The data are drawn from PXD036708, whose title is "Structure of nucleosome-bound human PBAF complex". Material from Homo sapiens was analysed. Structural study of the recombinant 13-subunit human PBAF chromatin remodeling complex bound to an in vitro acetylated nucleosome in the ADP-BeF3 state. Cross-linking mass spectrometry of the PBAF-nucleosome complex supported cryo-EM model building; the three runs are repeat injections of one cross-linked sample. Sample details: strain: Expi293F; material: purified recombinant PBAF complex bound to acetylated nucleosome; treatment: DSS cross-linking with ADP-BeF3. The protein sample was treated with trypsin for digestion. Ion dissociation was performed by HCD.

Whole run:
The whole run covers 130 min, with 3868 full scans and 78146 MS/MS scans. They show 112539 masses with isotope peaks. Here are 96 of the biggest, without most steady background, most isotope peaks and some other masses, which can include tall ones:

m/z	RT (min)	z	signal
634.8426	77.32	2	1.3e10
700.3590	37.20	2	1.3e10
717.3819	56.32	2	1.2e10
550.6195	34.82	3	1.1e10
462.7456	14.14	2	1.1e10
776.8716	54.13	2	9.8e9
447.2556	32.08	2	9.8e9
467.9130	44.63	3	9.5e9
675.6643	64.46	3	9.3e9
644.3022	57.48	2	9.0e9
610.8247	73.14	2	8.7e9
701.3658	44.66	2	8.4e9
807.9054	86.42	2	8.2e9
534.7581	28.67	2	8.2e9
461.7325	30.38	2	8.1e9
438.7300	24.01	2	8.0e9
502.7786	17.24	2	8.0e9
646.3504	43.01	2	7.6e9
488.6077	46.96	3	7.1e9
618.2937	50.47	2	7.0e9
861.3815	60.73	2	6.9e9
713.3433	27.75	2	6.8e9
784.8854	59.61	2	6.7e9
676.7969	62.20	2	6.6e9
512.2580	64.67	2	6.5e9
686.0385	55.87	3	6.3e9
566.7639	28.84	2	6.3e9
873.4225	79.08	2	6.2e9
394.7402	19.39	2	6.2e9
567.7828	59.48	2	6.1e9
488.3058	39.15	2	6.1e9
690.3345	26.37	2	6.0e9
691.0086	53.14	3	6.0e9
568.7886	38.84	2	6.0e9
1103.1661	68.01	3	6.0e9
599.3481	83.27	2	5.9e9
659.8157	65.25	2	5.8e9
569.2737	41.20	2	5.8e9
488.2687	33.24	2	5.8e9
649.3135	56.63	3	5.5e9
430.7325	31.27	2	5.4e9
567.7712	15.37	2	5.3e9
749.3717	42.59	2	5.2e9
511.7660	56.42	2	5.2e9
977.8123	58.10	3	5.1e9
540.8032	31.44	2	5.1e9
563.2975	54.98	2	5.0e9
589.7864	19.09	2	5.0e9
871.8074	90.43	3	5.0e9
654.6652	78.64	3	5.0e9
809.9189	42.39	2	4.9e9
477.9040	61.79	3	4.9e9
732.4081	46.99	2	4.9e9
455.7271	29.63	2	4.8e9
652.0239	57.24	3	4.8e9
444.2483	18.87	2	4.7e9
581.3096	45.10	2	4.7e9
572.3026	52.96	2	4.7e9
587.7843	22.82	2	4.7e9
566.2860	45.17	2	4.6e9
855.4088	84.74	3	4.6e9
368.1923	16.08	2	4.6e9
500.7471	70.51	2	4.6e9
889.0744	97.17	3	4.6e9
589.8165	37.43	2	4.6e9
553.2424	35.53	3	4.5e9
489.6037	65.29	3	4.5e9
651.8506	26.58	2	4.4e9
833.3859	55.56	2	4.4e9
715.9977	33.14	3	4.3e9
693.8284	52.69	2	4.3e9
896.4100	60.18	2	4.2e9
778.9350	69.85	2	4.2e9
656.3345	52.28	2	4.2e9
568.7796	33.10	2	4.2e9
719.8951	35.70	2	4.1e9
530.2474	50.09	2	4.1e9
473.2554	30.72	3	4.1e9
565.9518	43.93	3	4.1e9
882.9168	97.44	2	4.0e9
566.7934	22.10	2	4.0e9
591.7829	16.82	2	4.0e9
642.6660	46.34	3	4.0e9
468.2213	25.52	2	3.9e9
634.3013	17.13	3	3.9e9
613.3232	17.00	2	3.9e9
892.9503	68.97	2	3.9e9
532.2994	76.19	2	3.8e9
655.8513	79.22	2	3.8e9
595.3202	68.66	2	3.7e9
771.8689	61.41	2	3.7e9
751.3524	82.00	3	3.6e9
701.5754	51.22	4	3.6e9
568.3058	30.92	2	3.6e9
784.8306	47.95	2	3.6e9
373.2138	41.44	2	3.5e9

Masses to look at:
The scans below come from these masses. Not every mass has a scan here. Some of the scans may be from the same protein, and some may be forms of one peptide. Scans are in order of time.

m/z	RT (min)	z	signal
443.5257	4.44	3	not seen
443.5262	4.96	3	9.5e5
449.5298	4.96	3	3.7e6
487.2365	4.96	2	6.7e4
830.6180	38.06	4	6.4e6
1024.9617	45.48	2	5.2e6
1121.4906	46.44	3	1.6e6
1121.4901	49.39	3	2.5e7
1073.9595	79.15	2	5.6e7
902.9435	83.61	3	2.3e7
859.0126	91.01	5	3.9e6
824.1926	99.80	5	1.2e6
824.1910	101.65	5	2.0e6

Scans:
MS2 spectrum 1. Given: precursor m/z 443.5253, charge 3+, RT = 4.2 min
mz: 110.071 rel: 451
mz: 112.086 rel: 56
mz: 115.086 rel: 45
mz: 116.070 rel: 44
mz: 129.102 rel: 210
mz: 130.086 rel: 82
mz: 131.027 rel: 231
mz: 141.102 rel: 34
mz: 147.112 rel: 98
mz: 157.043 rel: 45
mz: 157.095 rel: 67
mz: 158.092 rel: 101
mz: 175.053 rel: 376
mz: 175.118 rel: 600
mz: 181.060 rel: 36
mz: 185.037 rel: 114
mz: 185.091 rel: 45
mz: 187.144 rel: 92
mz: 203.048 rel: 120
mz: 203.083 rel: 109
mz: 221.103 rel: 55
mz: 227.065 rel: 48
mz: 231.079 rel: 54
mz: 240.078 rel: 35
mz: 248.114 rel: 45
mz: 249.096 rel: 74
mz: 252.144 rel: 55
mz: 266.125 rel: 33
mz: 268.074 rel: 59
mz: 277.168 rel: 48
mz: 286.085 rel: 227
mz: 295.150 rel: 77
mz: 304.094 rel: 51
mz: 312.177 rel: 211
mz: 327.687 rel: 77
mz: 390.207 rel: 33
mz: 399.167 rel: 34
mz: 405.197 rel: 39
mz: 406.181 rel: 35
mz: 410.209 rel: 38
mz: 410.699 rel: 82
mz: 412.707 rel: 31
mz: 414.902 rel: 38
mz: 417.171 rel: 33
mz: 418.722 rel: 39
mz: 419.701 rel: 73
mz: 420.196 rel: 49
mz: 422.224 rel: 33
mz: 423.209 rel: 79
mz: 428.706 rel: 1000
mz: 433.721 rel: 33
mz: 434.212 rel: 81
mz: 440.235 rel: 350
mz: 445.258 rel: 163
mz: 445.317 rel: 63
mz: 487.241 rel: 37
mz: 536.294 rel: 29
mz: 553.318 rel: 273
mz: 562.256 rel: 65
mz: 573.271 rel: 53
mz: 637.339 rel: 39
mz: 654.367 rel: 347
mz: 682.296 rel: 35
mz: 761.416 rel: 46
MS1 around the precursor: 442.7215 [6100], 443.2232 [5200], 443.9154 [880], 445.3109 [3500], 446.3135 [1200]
Fragment assignments: -
Proposed sequence: no confident match

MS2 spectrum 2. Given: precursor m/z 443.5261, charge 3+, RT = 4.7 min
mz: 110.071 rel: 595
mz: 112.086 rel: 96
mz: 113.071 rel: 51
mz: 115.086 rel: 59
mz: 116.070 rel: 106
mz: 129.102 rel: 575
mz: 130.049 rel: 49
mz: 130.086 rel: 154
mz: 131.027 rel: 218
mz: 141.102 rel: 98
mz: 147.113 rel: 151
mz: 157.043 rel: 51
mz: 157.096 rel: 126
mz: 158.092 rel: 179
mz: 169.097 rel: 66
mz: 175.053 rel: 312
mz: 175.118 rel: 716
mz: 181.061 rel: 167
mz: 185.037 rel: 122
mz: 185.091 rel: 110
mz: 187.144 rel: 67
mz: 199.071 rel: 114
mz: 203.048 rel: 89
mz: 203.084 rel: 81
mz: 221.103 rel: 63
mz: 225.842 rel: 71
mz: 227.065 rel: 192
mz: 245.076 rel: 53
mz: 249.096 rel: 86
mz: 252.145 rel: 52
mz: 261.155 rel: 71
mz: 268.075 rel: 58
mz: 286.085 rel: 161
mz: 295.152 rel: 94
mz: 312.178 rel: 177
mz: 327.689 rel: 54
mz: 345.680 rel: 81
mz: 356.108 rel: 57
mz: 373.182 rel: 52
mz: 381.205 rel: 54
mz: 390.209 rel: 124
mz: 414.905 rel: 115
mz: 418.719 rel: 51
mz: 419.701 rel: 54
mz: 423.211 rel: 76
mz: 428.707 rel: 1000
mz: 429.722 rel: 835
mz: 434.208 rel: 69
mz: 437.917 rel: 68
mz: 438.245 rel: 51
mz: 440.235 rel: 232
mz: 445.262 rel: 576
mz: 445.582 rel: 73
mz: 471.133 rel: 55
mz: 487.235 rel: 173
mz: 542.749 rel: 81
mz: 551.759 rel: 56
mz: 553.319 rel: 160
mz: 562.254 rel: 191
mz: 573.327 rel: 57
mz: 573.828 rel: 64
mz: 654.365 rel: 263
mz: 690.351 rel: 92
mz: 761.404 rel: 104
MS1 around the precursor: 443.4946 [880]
Fragment assignments: y1 = 175.118; y3 = 390.209; y5 = 562.254; y6 = 690.351; y6++ = 345.680; y8++ = 429.722; y9++ = 487.235; y10++ = 542.749; b2 = 245.076; b3 = 356.108; b4 = 471.133; y1-NH3 = 158.092; y3-NH3 = 373.182; b2-H2O = 227.065; imm R-NH3 = 112.086
Proposed sequence: EDE[-18.0106]DPAKGDQSR - 45%; ED[-18.0106]EDPAKGDQSR - 25%; EDED[-18.0106]PAKGDQSR - 10%; E[-18.0106]DEDPAKGDQSR - 10%
Protein: SWI/SNF complex subunit SMARCC1 (SMARCC1, Q92922)

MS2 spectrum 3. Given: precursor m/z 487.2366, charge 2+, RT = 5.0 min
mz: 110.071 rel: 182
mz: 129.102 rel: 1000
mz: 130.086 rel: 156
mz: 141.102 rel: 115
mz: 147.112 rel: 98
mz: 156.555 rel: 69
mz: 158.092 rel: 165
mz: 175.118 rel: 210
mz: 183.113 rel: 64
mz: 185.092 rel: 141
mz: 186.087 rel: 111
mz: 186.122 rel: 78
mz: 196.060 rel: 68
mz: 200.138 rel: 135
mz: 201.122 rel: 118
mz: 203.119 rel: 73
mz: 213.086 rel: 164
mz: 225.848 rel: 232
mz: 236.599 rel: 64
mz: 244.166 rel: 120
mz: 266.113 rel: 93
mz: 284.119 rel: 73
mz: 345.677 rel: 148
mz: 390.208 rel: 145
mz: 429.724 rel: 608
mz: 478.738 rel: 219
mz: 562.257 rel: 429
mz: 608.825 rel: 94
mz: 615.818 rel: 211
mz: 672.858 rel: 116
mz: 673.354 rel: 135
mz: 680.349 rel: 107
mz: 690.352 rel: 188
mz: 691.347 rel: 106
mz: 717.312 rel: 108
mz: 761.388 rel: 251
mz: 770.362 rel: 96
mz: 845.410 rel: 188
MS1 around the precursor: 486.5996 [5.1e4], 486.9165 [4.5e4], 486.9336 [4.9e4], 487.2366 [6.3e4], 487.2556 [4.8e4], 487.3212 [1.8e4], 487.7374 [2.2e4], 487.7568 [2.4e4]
Fragment assignments: y1 = 175.118; y3 = 390.208; y5 = 562.257; y6 = 690.352; y6++ = 345.677; y7 = 761.388; y8++ = 429.724; b2 = 213.086; y1-NH3 = 158.092; b3-H2O = 266.113; a2 = 185.092
Proposed sequence: DPAKGDQSR - 99%
Protein: SWI/SNF complex subunit SMARCC1 (SMARCC1, Q92922)

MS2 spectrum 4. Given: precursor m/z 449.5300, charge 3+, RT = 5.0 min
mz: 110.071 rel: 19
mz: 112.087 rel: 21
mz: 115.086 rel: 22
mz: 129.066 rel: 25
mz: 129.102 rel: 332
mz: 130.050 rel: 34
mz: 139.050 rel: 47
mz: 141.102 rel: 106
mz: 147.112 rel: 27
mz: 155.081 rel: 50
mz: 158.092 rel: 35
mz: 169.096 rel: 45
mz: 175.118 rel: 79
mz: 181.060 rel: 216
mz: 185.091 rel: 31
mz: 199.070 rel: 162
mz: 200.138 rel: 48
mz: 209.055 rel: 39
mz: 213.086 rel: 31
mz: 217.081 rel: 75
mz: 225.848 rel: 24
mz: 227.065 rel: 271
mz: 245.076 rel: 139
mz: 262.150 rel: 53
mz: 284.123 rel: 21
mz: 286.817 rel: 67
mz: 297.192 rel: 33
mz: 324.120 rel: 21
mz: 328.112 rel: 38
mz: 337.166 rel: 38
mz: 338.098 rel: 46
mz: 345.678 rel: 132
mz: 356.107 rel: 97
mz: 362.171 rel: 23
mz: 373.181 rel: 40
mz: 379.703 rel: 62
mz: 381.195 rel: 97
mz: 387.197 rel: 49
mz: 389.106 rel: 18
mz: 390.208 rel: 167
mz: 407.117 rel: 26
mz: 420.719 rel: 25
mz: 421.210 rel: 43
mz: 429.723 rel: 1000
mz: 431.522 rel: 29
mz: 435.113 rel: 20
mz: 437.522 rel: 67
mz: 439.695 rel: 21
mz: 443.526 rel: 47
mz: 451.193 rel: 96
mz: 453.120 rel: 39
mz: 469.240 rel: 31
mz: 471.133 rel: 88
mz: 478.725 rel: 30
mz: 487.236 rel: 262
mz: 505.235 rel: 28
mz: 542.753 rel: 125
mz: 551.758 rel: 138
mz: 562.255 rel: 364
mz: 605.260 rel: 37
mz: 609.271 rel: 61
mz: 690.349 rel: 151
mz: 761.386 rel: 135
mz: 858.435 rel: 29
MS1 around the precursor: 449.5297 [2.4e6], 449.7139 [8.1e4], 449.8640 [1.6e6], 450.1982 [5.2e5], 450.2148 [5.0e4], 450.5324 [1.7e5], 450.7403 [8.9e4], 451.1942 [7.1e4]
Relative to scan 3, the neutral mass is about 373.11 Da heavier. The two peak together, so the shorter may have broken off the longer in the ion source. Recurring here: that scan's y1, y3, y5, y6, y6++, y7 and y8++.
Fragment assignments: y1 = 175.118; y2 = 262.150; y3 = 390.208; y4 = 505.235; y5 = 562.255; y6 = 690.349; y6++ = 345.678; y7 = 761.386; y7++ = 381.195; y8 = 858.435; y8++ = 429.723; y9++ = 487.236; y10++ = 551.758; y11++ = 609.271; b2 = 245.076; y1-NH3 = 158.092; y3-NH3 = 373.181; y6-NH3++ = 337.166; y8-H2O++ = 420.719; y8-NH3++ = 421.210; y9-NH3++ = 478.725; y10-H2O++ = 542.753; b2-H2O = 227.065; b3-H2O = 356.107; b4-H2O = 471.133; a2 = 217.081; parent-H2O+++ = 443.526; PA-CO internal = 141.102; PA internal = 169.096; DP-CO internal = 185.091; AK internal = 200.138; DP internal = 213.086; DPA internal = 284.123; PAK internal = 297.192; PAKGD internal = 469.240; imm R-NH3 = 112.087
Proposed sequence: EDEDPAKGDQSR - 99%
Protein: SWI/SNF complex subunit SMARCC1 (SMARCC1, Q92922)

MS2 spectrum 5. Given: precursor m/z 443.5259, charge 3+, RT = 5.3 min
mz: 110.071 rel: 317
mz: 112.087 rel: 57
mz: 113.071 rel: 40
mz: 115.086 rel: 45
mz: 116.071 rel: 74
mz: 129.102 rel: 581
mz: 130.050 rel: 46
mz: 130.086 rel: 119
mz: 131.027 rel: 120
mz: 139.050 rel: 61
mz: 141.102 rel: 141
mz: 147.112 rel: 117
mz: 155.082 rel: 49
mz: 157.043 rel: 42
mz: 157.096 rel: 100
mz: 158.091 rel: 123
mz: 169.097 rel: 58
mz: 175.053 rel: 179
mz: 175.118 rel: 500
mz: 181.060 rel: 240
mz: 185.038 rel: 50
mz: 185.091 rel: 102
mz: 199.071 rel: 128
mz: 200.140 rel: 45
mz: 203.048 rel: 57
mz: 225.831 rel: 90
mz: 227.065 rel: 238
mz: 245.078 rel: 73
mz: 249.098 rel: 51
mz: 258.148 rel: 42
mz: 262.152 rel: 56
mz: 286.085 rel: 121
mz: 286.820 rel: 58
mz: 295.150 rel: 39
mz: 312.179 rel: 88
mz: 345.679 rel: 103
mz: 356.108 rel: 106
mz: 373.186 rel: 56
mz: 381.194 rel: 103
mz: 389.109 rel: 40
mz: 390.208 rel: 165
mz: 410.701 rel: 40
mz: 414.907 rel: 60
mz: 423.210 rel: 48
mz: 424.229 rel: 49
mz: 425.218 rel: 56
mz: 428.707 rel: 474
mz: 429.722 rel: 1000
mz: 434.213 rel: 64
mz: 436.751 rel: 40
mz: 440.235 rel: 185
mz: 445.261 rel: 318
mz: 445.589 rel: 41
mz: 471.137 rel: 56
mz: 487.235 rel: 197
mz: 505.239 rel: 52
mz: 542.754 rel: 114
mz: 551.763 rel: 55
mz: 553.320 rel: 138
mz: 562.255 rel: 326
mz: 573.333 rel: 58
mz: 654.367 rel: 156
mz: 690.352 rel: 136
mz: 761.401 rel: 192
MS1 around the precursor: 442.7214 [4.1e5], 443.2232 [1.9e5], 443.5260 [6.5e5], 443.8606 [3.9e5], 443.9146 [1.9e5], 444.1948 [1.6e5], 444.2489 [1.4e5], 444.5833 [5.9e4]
Compared with scan 4, the neutral mass is about 18.01 Da lighter. Recurring here: scan 4's y4, y5, y6, y6++, y7++, y8++, y9++ and y10++. Moved by the same mass: scan 4's b2 to 227.065.
Fragment assignments: y1 = 175.118; y2 = 262.152; y3 = 390.208; y4 = 505.239; y5 = 562.255; y6 = 690.352; y6++ = 345.679; y7++ = 381.194; y8++ = 429.722; y9++ = 487.235; y10++ = 551.763; b2 = 227.065; b3 = 356.108; b4 = 471.137; y1-NH3 = 158.091; y3-NH3 = 373.186; y10-H2O++ = 542.754; a2 = 199.071; PA-CO internal = 141.102; PA internal = 169.097; AK internal = 200.140; DE internal = 245.078; imm R-NH3 = 112.087
Proposed sequence: [-18.0106]-EDEDPAKGDQSR - 70%
Protein: SWI/SNF complex subunit SMARCC1 (SMARCC1, Q92922), if the peptide is right

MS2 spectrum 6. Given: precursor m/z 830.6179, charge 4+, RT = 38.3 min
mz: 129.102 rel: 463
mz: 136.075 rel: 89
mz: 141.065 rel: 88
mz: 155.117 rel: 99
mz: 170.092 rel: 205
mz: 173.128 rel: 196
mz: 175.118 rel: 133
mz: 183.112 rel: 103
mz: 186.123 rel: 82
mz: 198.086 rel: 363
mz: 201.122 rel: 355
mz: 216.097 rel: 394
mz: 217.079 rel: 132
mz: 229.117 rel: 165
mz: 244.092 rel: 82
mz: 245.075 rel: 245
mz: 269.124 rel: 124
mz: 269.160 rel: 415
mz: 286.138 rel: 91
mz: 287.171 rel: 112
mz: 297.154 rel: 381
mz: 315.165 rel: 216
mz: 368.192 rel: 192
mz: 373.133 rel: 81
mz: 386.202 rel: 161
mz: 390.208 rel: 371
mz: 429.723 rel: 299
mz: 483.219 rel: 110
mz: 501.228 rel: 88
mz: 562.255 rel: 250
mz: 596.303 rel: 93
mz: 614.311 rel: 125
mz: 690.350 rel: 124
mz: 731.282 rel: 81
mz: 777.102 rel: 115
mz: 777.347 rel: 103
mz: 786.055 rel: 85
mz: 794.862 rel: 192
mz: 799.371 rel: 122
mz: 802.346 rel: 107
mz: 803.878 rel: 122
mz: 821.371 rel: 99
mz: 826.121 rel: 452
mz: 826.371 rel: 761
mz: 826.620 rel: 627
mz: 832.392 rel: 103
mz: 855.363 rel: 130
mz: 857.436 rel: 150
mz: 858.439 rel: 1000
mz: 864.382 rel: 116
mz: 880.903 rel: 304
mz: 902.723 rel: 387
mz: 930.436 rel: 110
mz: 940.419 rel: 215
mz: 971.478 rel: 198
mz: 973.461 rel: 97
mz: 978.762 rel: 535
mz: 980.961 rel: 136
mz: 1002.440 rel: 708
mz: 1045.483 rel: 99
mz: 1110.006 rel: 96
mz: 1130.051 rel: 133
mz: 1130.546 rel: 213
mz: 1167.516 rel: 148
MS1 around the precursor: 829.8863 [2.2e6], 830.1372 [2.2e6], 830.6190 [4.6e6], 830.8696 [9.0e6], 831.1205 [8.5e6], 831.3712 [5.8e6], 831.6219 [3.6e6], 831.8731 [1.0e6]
Against scan 4, this peptide measures about 1972.87 Da heavier. The peaks in common include scan 4's y1, y3, y5, y6, y8 and y8++.
Fragment assignments: y1 = 175.118; y3 = 390.208; y5 = 562.255; y6 = 690.350; y8 = 858.439; y8++ = 429.723; y9 = 973.461; y15++ = 794.862; y17++ = 880.903; y18++ = 930.436; y19++ = 980.961; y20++ = 1045.483; y21++ = 1110.006; y22++ = 1167.516; y23+++ = 821.371; y24+++ = 864.382; y25+++ = 902.723; y26+++ = 940.419; y27+++ = 978.762; y28+++ = 1002.440; b3 = 216.097; b4 = 315.165; b5 = 386.202; b6 = 501.228; b7 = 614.311; b3-H2O = 198.086; b4-H2O = 297.154; b5-H2O = 368.192; b6-H2O = 483.219; b7-H2O = 596.303; a4 = 287.171; parent-H2O++++ = 826.121; parent-NH3++++ = 826.371; TV-CO internal = 173.128; TV-H2O internal = 183.112; GK internal = 186.123; TV internal = 201.122; DE-CO internal = 217.079; DL internal = 229.117; QD internal = 244.092; DE internal = 245.075; VAD internal = 286.138; DEQ internal = 373.133; parent-NH3++++ 13C = 826.620
Proposed sequence: GGTVADLDEQDEETVTAGGKEDEDPAKGDQSR - 99%
Protein: SWI/SNF complex subunit SMARCC1 (SMARCC1, Q92922)

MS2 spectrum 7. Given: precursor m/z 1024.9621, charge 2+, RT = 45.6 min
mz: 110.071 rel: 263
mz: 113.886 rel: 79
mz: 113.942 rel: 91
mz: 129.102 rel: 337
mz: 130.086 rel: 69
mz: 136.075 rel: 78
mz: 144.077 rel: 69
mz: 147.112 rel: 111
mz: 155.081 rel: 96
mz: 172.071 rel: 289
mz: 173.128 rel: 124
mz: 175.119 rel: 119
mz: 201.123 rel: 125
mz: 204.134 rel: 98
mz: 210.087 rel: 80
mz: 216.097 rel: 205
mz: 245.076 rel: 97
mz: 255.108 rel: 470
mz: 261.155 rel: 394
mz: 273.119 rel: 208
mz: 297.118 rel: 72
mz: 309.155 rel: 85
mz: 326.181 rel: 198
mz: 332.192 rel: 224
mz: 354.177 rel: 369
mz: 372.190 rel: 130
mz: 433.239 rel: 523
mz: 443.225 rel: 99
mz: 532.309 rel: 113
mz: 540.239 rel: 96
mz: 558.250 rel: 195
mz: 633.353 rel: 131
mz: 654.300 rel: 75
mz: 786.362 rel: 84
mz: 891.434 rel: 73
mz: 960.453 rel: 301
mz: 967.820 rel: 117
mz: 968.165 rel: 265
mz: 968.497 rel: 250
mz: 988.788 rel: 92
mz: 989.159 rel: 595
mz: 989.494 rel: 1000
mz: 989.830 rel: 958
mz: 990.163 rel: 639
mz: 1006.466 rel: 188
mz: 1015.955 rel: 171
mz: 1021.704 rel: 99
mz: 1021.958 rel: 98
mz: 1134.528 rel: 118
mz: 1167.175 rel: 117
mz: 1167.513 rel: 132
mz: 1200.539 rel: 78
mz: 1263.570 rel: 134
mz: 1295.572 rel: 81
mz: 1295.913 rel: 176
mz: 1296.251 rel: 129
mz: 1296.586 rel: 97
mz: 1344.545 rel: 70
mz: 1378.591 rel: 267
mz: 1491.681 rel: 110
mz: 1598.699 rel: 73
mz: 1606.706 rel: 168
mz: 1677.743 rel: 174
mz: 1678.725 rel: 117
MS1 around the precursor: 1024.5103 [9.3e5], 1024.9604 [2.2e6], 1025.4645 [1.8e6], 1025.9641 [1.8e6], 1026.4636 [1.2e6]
Fragment assignments: y1 = 147.112; y2 = 204.134; y3 = 261.155; y4 = 332.192; y5 = 433.239; y6 = 532.309; y7 = 633.353; y9 = 891.434; y10 = 1006.466; y11 = 1134.528; y12 = 1263.570; y13 = 1378.591; y14 = 1491.681; y15 = 1606.706; y16 = 1677.743; b2 = 172.071; b3 = 273.119; b4 = 372.190; b5 = 443.225; b6 = 558.250; b8 = 786.362; y1-H2O = 129.102; y1-NH3 = 130.086; b3-H2O = 255.108; b4-H2O = 354.177; b6-H2O = 540.239; a2 = 144.077; parent-H2O++ = 1015.955; TV-CO internal = 173.128; TV internal = 201.123; DE internal = 245.076
Proposed sequence: [+57.0215]-GGTVADLDEQDEETVTAGGK - 55%
Protein: SWI/SNF complex subunit SMARCC1 (SMARCC1, Q92922), if the peptide is right

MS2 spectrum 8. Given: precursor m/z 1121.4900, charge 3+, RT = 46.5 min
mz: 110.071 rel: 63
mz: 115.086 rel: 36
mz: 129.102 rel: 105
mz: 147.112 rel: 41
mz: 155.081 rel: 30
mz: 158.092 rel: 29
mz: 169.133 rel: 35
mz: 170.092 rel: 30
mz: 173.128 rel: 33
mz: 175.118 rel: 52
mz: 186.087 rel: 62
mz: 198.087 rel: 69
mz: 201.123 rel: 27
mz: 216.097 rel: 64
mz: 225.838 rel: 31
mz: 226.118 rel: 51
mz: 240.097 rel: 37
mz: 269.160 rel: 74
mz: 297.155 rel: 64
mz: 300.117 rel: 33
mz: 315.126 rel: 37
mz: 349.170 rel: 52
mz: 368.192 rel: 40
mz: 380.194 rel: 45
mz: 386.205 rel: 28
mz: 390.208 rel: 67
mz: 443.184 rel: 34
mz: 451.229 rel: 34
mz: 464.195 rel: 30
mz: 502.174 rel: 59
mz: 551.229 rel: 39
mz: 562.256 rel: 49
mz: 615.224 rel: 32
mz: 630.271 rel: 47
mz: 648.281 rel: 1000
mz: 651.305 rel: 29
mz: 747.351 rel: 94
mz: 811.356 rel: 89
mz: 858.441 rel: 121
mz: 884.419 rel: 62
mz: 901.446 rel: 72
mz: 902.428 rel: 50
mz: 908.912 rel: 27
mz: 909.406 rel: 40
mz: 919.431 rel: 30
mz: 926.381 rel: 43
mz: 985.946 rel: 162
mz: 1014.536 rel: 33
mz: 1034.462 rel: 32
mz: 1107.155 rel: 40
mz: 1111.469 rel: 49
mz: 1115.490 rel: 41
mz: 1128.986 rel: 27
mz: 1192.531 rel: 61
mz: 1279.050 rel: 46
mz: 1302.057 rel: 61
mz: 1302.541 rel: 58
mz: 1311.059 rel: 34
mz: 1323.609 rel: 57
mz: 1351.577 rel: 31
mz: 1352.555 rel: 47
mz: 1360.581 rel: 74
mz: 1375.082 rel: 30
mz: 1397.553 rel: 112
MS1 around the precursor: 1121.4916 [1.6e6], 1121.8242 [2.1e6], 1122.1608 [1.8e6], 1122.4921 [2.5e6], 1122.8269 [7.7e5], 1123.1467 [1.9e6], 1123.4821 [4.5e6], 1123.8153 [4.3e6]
Fragment assignments: y1 = 175.118; y3 = 390.208; y5 = 562.256; y8 = 901.446; y8++ = 451.229; y25++ = 1375.082; b3 = 216.097; b5 = 386.205; y1-NH3 = 158.092; y8-NH3 = 884.419; b3-H2O = 198.087; b4-H2O = 297.155; b5-H2O = 368.192; parent-H2O+++ = 1115.490
Proposed sequence: GGTVADLDEQDEETVTAGGKEDEDPAK[+43.0058]GDQSR - 25%; GGTVADLDEQDEETVTAGGK[+43.0058]EDEDPAKGDQSR - 15%
Protein: SWI/SNF complex subunit SMARCC1 (SMARCC1, Q92922), if the peptide is right

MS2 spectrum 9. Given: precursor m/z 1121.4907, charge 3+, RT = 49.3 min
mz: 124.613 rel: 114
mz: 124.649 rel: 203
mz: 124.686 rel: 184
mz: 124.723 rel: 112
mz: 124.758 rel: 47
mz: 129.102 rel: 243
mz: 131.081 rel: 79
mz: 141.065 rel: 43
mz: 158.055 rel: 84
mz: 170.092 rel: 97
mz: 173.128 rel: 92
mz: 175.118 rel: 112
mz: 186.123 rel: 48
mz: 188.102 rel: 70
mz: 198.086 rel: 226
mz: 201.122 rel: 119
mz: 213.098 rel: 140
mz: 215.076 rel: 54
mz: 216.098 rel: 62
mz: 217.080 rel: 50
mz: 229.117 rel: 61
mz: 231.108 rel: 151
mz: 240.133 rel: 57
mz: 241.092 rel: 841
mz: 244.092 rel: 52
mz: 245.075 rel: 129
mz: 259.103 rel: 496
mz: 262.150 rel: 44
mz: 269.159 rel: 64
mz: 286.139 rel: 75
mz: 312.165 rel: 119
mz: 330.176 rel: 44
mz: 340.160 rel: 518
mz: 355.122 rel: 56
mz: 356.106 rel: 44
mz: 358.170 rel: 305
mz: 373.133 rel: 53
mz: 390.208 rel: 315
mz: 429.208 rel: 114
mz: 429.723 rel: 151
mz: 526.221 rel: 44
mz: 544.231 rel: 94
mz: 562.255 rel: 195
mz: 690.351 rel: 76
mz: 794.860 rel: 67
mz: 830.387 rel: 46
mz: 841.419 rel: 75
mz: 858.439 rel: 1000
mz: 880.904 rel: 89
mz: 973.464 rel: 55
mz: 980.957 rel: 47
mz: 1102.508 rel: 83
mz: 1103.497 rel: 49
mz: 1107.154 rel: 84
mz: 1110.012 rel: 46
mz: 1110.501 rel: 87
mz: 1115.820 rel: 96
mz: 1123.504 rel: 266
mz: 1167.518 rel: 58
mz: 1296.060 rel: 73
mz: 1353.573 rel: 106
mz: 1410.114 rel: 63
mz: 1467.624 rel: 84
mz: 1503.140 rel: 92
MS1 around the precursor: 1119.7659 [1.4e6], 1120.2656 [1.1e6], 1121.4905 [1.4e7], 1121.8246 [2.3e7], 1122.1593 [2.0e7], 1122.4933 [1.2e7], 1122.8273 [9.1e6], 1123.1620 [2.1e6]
Against scan 6, the neutral mass is about 43.01 Da heavier. Recurring here: scan 6's y8, y8++, y9, y15++, y17++, y19++, y21++ and y22++. Shifted by that mass: that scan's b3 to 259.103, b4 to 358.170, b5 to 429.208, b6 to 544.231.
Fragment assignments: y1 = 175.118; y2 = 262.150; y3 = 390.208; y5 = 562.255; y6 = 690.351; y8 = 858.439; y8++ = 429.723; y9 = 973.464; y10 = 1102.508; y15++ = 794.860; y16++ = 830.387; y17++ = 880.904; y19++ = 980.957; y21++ = 1110.012; y22++ = 1167.518; y24++ = 1296.060; y25++ = 1353.573; y26++ = 1410.114; y27++ = 1467.624; y28++ = 1503.140; b2 = 158.055; b3 = 259.103; b4 = 358.170; b5 = 429.208; b6 = 544.231; y8-NH3 = 841.419; b3-H2O = 241.092; b4-H2O = 340.160; b6-H2O = 526.221; a3 = 231.108; a4 = 330.176; parent-NH3+++ = 1115.820; TV-CO internal = 173.128; GK internal = 186.123; QS-CO internal = 188.102; QS-H2O internal = 198.086; TV internal = 201.122; QS internal = 216.098; DE-CO internal = 217.080; DL internal = 229.117; QD internal = 244.092; DE internal = 245.075; VAD internal = 286.139; DEQ-H2O internal = 355.122; DEQ internal = 373.133
Proposed sequence: [+43.0058]-GGTVADLDEQDEETVTAGGKEDEDPAKGDQSR - 90%
Protein: SWI/SNF complex subunit SMARCC1 (SMARCC1, Q92922)

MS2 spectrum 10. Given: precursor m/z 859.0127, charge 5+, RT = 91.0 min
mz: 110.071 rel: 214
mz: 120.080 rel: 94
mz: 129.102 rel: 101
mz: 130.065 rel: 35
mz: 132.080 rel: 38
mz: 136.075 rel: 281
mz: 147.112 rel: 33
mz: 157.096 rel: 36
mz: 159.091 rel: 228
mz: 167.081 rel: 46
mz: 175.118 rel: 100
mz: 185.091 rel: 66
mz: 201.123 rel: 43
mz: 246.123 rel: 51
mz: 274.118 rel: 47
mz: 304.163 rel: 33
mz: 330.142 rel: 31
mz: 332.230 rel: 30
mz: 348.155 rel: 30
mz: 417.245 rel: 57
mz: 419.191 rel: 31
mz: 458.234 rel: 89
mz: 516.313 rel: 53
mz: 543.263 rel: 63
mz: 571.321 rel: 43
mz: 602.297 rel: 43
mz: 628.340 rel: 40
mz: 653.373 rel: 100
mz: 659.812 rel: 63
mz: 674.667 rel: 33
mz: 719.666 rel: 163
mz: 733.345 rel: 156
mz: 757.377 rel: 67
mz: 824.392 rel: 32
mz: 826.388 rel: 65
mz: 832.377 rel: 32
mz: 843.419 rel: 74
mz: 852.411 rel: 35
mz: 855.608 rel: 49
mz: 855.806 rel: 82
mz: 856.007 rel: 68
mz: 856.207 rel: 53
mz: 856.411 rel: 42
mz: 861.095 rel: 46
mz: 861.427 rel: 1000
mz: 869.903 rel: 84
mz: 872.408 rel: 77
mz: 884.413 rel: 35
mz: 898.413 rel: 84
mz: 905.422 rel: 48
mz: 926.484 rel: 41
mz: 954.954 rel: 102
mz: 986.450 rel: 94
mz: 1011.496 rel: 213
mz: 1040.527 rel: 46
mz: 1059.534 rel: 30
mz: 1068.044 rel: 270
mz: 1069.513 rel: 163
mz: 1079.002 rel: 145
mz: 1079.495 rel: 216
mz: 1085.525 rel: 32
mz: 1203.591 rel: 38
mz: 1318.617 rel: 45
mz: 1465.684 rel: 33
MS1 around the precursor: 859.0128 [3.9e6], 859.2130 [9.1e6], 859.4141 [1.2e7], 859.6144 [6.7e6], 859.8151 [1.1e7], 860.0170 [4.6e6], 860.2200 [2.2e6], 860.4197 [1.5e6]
Fragment assignments: y1 = 175.118; y2 = 304.163; y3 = 417.245; y4 = 516.313; y5 = 653.373; y7 = 926.484; y8 = 1040.527; y9 = 1203.591; y9++ = 602.297; y10 = 1318.617; y10++ = 659.812; y11 = 1465.684; y11++ = 733.345; y12++ = 826.388; y13++ = 869.903; y14++ = 905.422; y17++ = 1079.002; y17+++ = 719.666; y26+++ = 1069.513; b4 = 458.234; b5 = 571.321; b6 = 628.340; b7 = 757.377; b8 = 872.408; b9 = 986.450; b10 = 1085.525; b10++ = 543.263; b16++ = 898.413; b17++ = 954.954; b18++ = 1011.496; b18+++ = 674.667; b19++ = 1068.044; b19-NH3++ = 1059.534; parent-NH3^5 = 855.608; PS-CO internal = 157.096; PS-H2O internal = 167.081; PS internal = 185.091; VT internal = 201.123; SW-CO internal = 246.123; SW internal = 274.118; PSY-H2O internal = 330.142; PSY internal = 348.155; PSYA internal = 419.191; imm H = 110.071; imm F = 120.080; imm Y = 136.075; imm W = 159.091; parent-NH3^5 13C = 855.806; parent-NH3^5 13C2 = 856.007; parent-NH3^5 13C3 = 856.207; y17++ 13C = 1079.495
Proposed sequence: RSVDLGEDNVTEQTNHIIIPSYASWFDYNC[+57.0215]IHVIER - 99%
Protein: SWI/SNF complex subunit SMARCC1 (SMARCC1, Q92922)

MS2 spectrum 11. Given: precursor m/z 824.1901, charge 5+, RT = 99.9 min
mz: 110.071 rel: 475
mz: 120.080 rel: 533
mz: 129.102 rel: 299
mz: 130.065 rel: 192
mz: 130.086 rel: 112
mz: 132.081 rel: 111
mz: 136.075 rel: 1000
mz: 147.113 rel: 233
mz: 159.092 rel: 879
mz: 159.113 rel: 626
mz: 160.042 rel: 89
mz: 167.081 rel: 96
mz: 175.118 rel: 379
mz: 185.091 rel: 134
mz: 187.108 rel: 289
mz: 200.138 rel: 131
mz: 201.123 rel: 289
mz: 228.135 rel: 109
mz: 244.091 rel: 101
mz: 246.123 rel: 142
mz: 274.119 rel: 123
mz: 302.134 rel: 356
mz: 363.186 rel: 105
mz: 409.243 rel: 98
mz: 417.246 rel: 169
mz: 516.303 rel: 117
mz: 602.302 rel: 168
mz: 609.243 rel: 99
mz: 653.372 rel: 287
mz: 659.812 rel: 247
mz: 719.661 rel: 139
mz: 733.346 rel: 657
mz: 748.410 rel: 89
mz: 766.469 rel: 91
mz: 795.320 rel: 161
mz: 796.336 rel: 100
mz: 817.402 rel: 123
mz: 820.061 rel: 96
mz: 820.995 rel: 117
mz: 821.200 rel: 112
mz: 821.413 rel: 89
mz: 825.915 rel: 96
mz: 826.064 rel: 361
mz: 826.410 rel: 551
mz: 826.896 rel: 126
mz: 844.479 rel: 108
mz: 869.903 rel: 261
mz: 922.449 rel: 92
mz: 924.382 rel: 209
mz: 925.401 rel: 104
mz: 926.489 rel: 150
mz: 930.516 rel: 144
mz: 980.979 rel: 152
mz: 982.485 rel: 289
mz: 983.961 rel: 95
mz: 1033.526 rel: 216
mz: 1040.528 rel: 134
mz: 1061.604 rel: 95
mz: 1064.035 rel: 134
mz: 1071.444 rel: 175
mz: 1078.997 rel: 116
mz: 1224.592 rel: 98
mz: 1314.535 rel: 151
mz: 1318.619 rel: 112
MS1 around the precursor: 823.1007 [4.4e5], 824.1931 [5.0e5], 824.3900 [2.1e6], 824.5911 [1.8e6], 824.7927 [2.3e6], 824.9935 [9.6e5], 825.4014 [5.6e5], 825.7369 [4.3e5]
Fragment assignments: y1 = 175.118; y3 = 417.246; y5 = 653.372; y7 = 926.489; y8 = 1040.528; y9++ = 602.302; y10 = 1318.619; y10++ = 659.812; y11++ = 733.346; y13++ = 869.903; y17++ = 1078.997; y17+++ = 719.661; b2 = 187.108; b3 = 302.134; b18++ = 980.979; b8-NH3 = 795.320; b23-H2O++ = 1224.592; a2 = 159.113; PS-H2O internal = 167.081; PS internal = 185.091; VT internal = 201.123; SW-CO internal = 246.123; SW internal = 274.119; imm H = 110.071; imm F = 120.080; imm Y = 136.075; imm W = 159.092
Proposed sequence: SVDLGED[-18.0106]NVTEQTNHIIIPSYASWFDYNC[+57.0215]IHVIER - 15%; SVDLGE[-18.0106]DNVTEQTNHIIIPSYASWFDYNC[+57.0215]IHVIER - 5%; SVDLGEDNVT[-18.0106]EQTNHIIIPSYASWFDYNC[+57.0215]IHVIER - 5%; SVDLGEDNVTEQT[-18.0106]NHIIIPSYASWFDYNC[+57.0215]IHVIER - 5%
Protein: SWI/SNF complex subunit SMARCC1 (SMARCC1, Q92922), if the peptide is right

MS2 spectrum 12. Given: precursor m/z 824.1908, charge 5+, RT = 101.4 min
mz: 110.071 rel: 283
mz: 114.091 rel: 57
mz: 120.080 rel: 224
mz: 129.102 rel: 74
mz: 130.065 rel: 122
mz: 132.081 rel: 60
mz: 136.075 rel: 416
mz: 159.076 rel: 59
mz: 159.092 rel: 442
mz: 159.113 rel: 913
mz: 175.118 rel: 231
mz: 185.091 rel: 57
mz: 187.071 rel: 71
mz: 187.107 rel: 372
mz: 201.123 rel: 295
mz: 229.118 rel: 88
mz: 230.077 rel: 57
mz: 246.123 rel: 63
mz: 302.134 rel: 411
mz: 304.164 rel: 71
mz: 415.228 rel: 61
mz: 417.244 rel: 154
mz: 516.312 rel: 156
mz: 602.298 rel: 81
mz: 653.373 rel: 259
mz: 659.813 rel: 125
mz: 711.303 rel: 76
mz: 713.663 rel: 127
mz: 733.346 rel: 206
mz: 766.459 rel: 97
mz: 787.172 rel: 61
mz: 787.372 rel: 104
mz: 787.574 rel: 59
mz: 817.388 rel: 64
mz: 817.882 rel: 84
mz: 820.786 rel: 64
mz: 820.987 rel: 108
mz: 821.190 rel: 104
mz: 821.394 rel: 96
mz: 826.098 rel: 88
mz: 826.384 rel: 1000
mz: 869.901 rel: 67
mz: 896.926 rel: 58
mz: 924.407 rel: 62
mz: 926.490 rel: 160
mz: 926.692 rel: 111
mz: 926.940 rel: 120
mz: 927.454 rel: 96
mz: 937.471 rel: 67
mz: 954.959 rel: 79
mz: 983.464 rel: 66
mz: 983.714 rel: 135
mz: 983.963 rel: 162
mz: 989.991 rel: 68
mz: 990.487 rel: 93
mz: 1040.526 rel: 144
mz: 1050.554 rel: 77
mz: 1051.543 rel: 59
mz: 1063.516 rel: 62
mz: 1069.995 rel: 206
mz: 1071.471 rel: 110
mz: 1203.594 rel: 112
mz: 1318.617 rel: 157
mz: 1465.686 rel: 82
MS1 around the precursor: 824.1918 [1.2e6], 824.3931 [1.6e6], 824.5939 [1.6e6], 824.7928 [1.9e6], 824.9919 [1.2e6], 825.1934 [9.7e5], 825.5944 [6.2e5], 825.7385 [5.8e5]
Against scan 10, the neutral mass is about 174.11 Da lighter. Shared peaks include scan 10's y9, y9++, y10, y10++, y11, y11++, y12++ and y13++.
Fragment assignments: y1 = 175.118; y2 = 304.164; y3 = 417.244; y4 = 516.312; y5 = 653.373; y6 = 766.459; y7 = 926.490; y8 = 1040.526; y9 = 1203.594; y9++ = 602.298; y10 = 1318.617; y10++ = 659.813; y11 = 1465.686; y11++ = 733.346; y12++ = 826.384; y13++ = 869.901; y17++ = 1069.995; y17+++ = 713.663; y26+++ = 1063.516; b2 = 187.107; b3 = 302.134; b18++ = 989.991; y12-H2O++ = 817.388; y12-NH3++ = 817.882; a2 = 159.113; parent-NH3^5 = 820.786; AS internal = 159.076; GE internal = 187.071; VT internal = 201.123; DL internal = 229.118; DN internal = 230.077; imm H = 110.071; imm F = 120.080; imm Y = 136.075; imm W = 159.092; parent-NH3^5 13C = 820.987; parent-NH3^5 13C2 = 821.190; parent-NH3^5 13C3 = 821.394; b18++ 13C = 990.487
Proposed sequence: SVDLGEDNVTEQTNHIIIPS[-18.0106]YASWFDYNC[+57.0215]IHVIER - 70%; SVDLGEDNVTEQTNHIIIPSYAS[-18.0106]WFDYNC[+57.0215]IHVIER - 5%
Protein: SWI/SNF complex subunit SMARCC1 (SMARCC1, Q92922), if the peptide is right

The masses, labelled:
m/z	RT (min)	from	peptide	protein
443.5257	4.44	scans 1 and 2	EDE[-18.0106]DPAKGDQSR (site uncertain)	SMARCC1
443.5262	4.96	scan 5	[-18.0106]-EDEDPAKGDQSR (uncertain)	SMARCC1, if the peptide is right
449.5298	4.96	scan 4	EDEDPAKGDQSR	SMARCC1
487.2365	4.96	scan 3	DPAKGDQSR	SMARCC1
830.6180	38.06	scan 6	GGTVADLDEQDEETVTAGGKEDEDPAKGDQSR	SMARCC1
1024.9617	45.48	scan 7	[+57.0215]-GGTVADLDEQDEETVTAGGK (uncertain)	SMARCC1, if the peptide is right
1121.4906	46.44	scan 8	GGTVADLDEQDEETVTAGGKEDEDPAK[+43.0058]GDQSR (only a guess)	SMARCC1, if the peptide is right
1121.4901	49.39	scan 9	[+43.0058]-GGTVADLDEQDEETVTAGGKEDEDPAKGDQSR	SMARCC1
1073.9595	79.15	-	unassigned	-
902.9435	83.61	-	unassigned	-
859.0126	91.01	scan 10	RSVDLGEDNVTEQTNHIIIPSYASWFDYNC[+57.0215]IHVIER	SMARCC1
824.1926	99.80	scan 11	SVDLGED[-18.0106]NVTEQTNHIIIPSYASWFDYNC[+57.0215]IHVIER (only a guess)	SMARCC1, if the peptide is right
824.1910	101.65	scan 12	SVDLGEDNVTEQTNHIIIPS[-18.0106]YASWFDYNC[+57.0215]IHVIER (uncertain)	SMARCC1, if the peptide is right

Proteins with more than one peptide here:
- Scans 2, 3, 4, 6, 9 and 10: 4 peptides of SWI/SNF complex subunit SMARCC1 (SMARCC1, Q92922). These scans cover residues 402-468 of its 1105 residues. Scans 5, 7, 8, 11 and 12 may belong here too.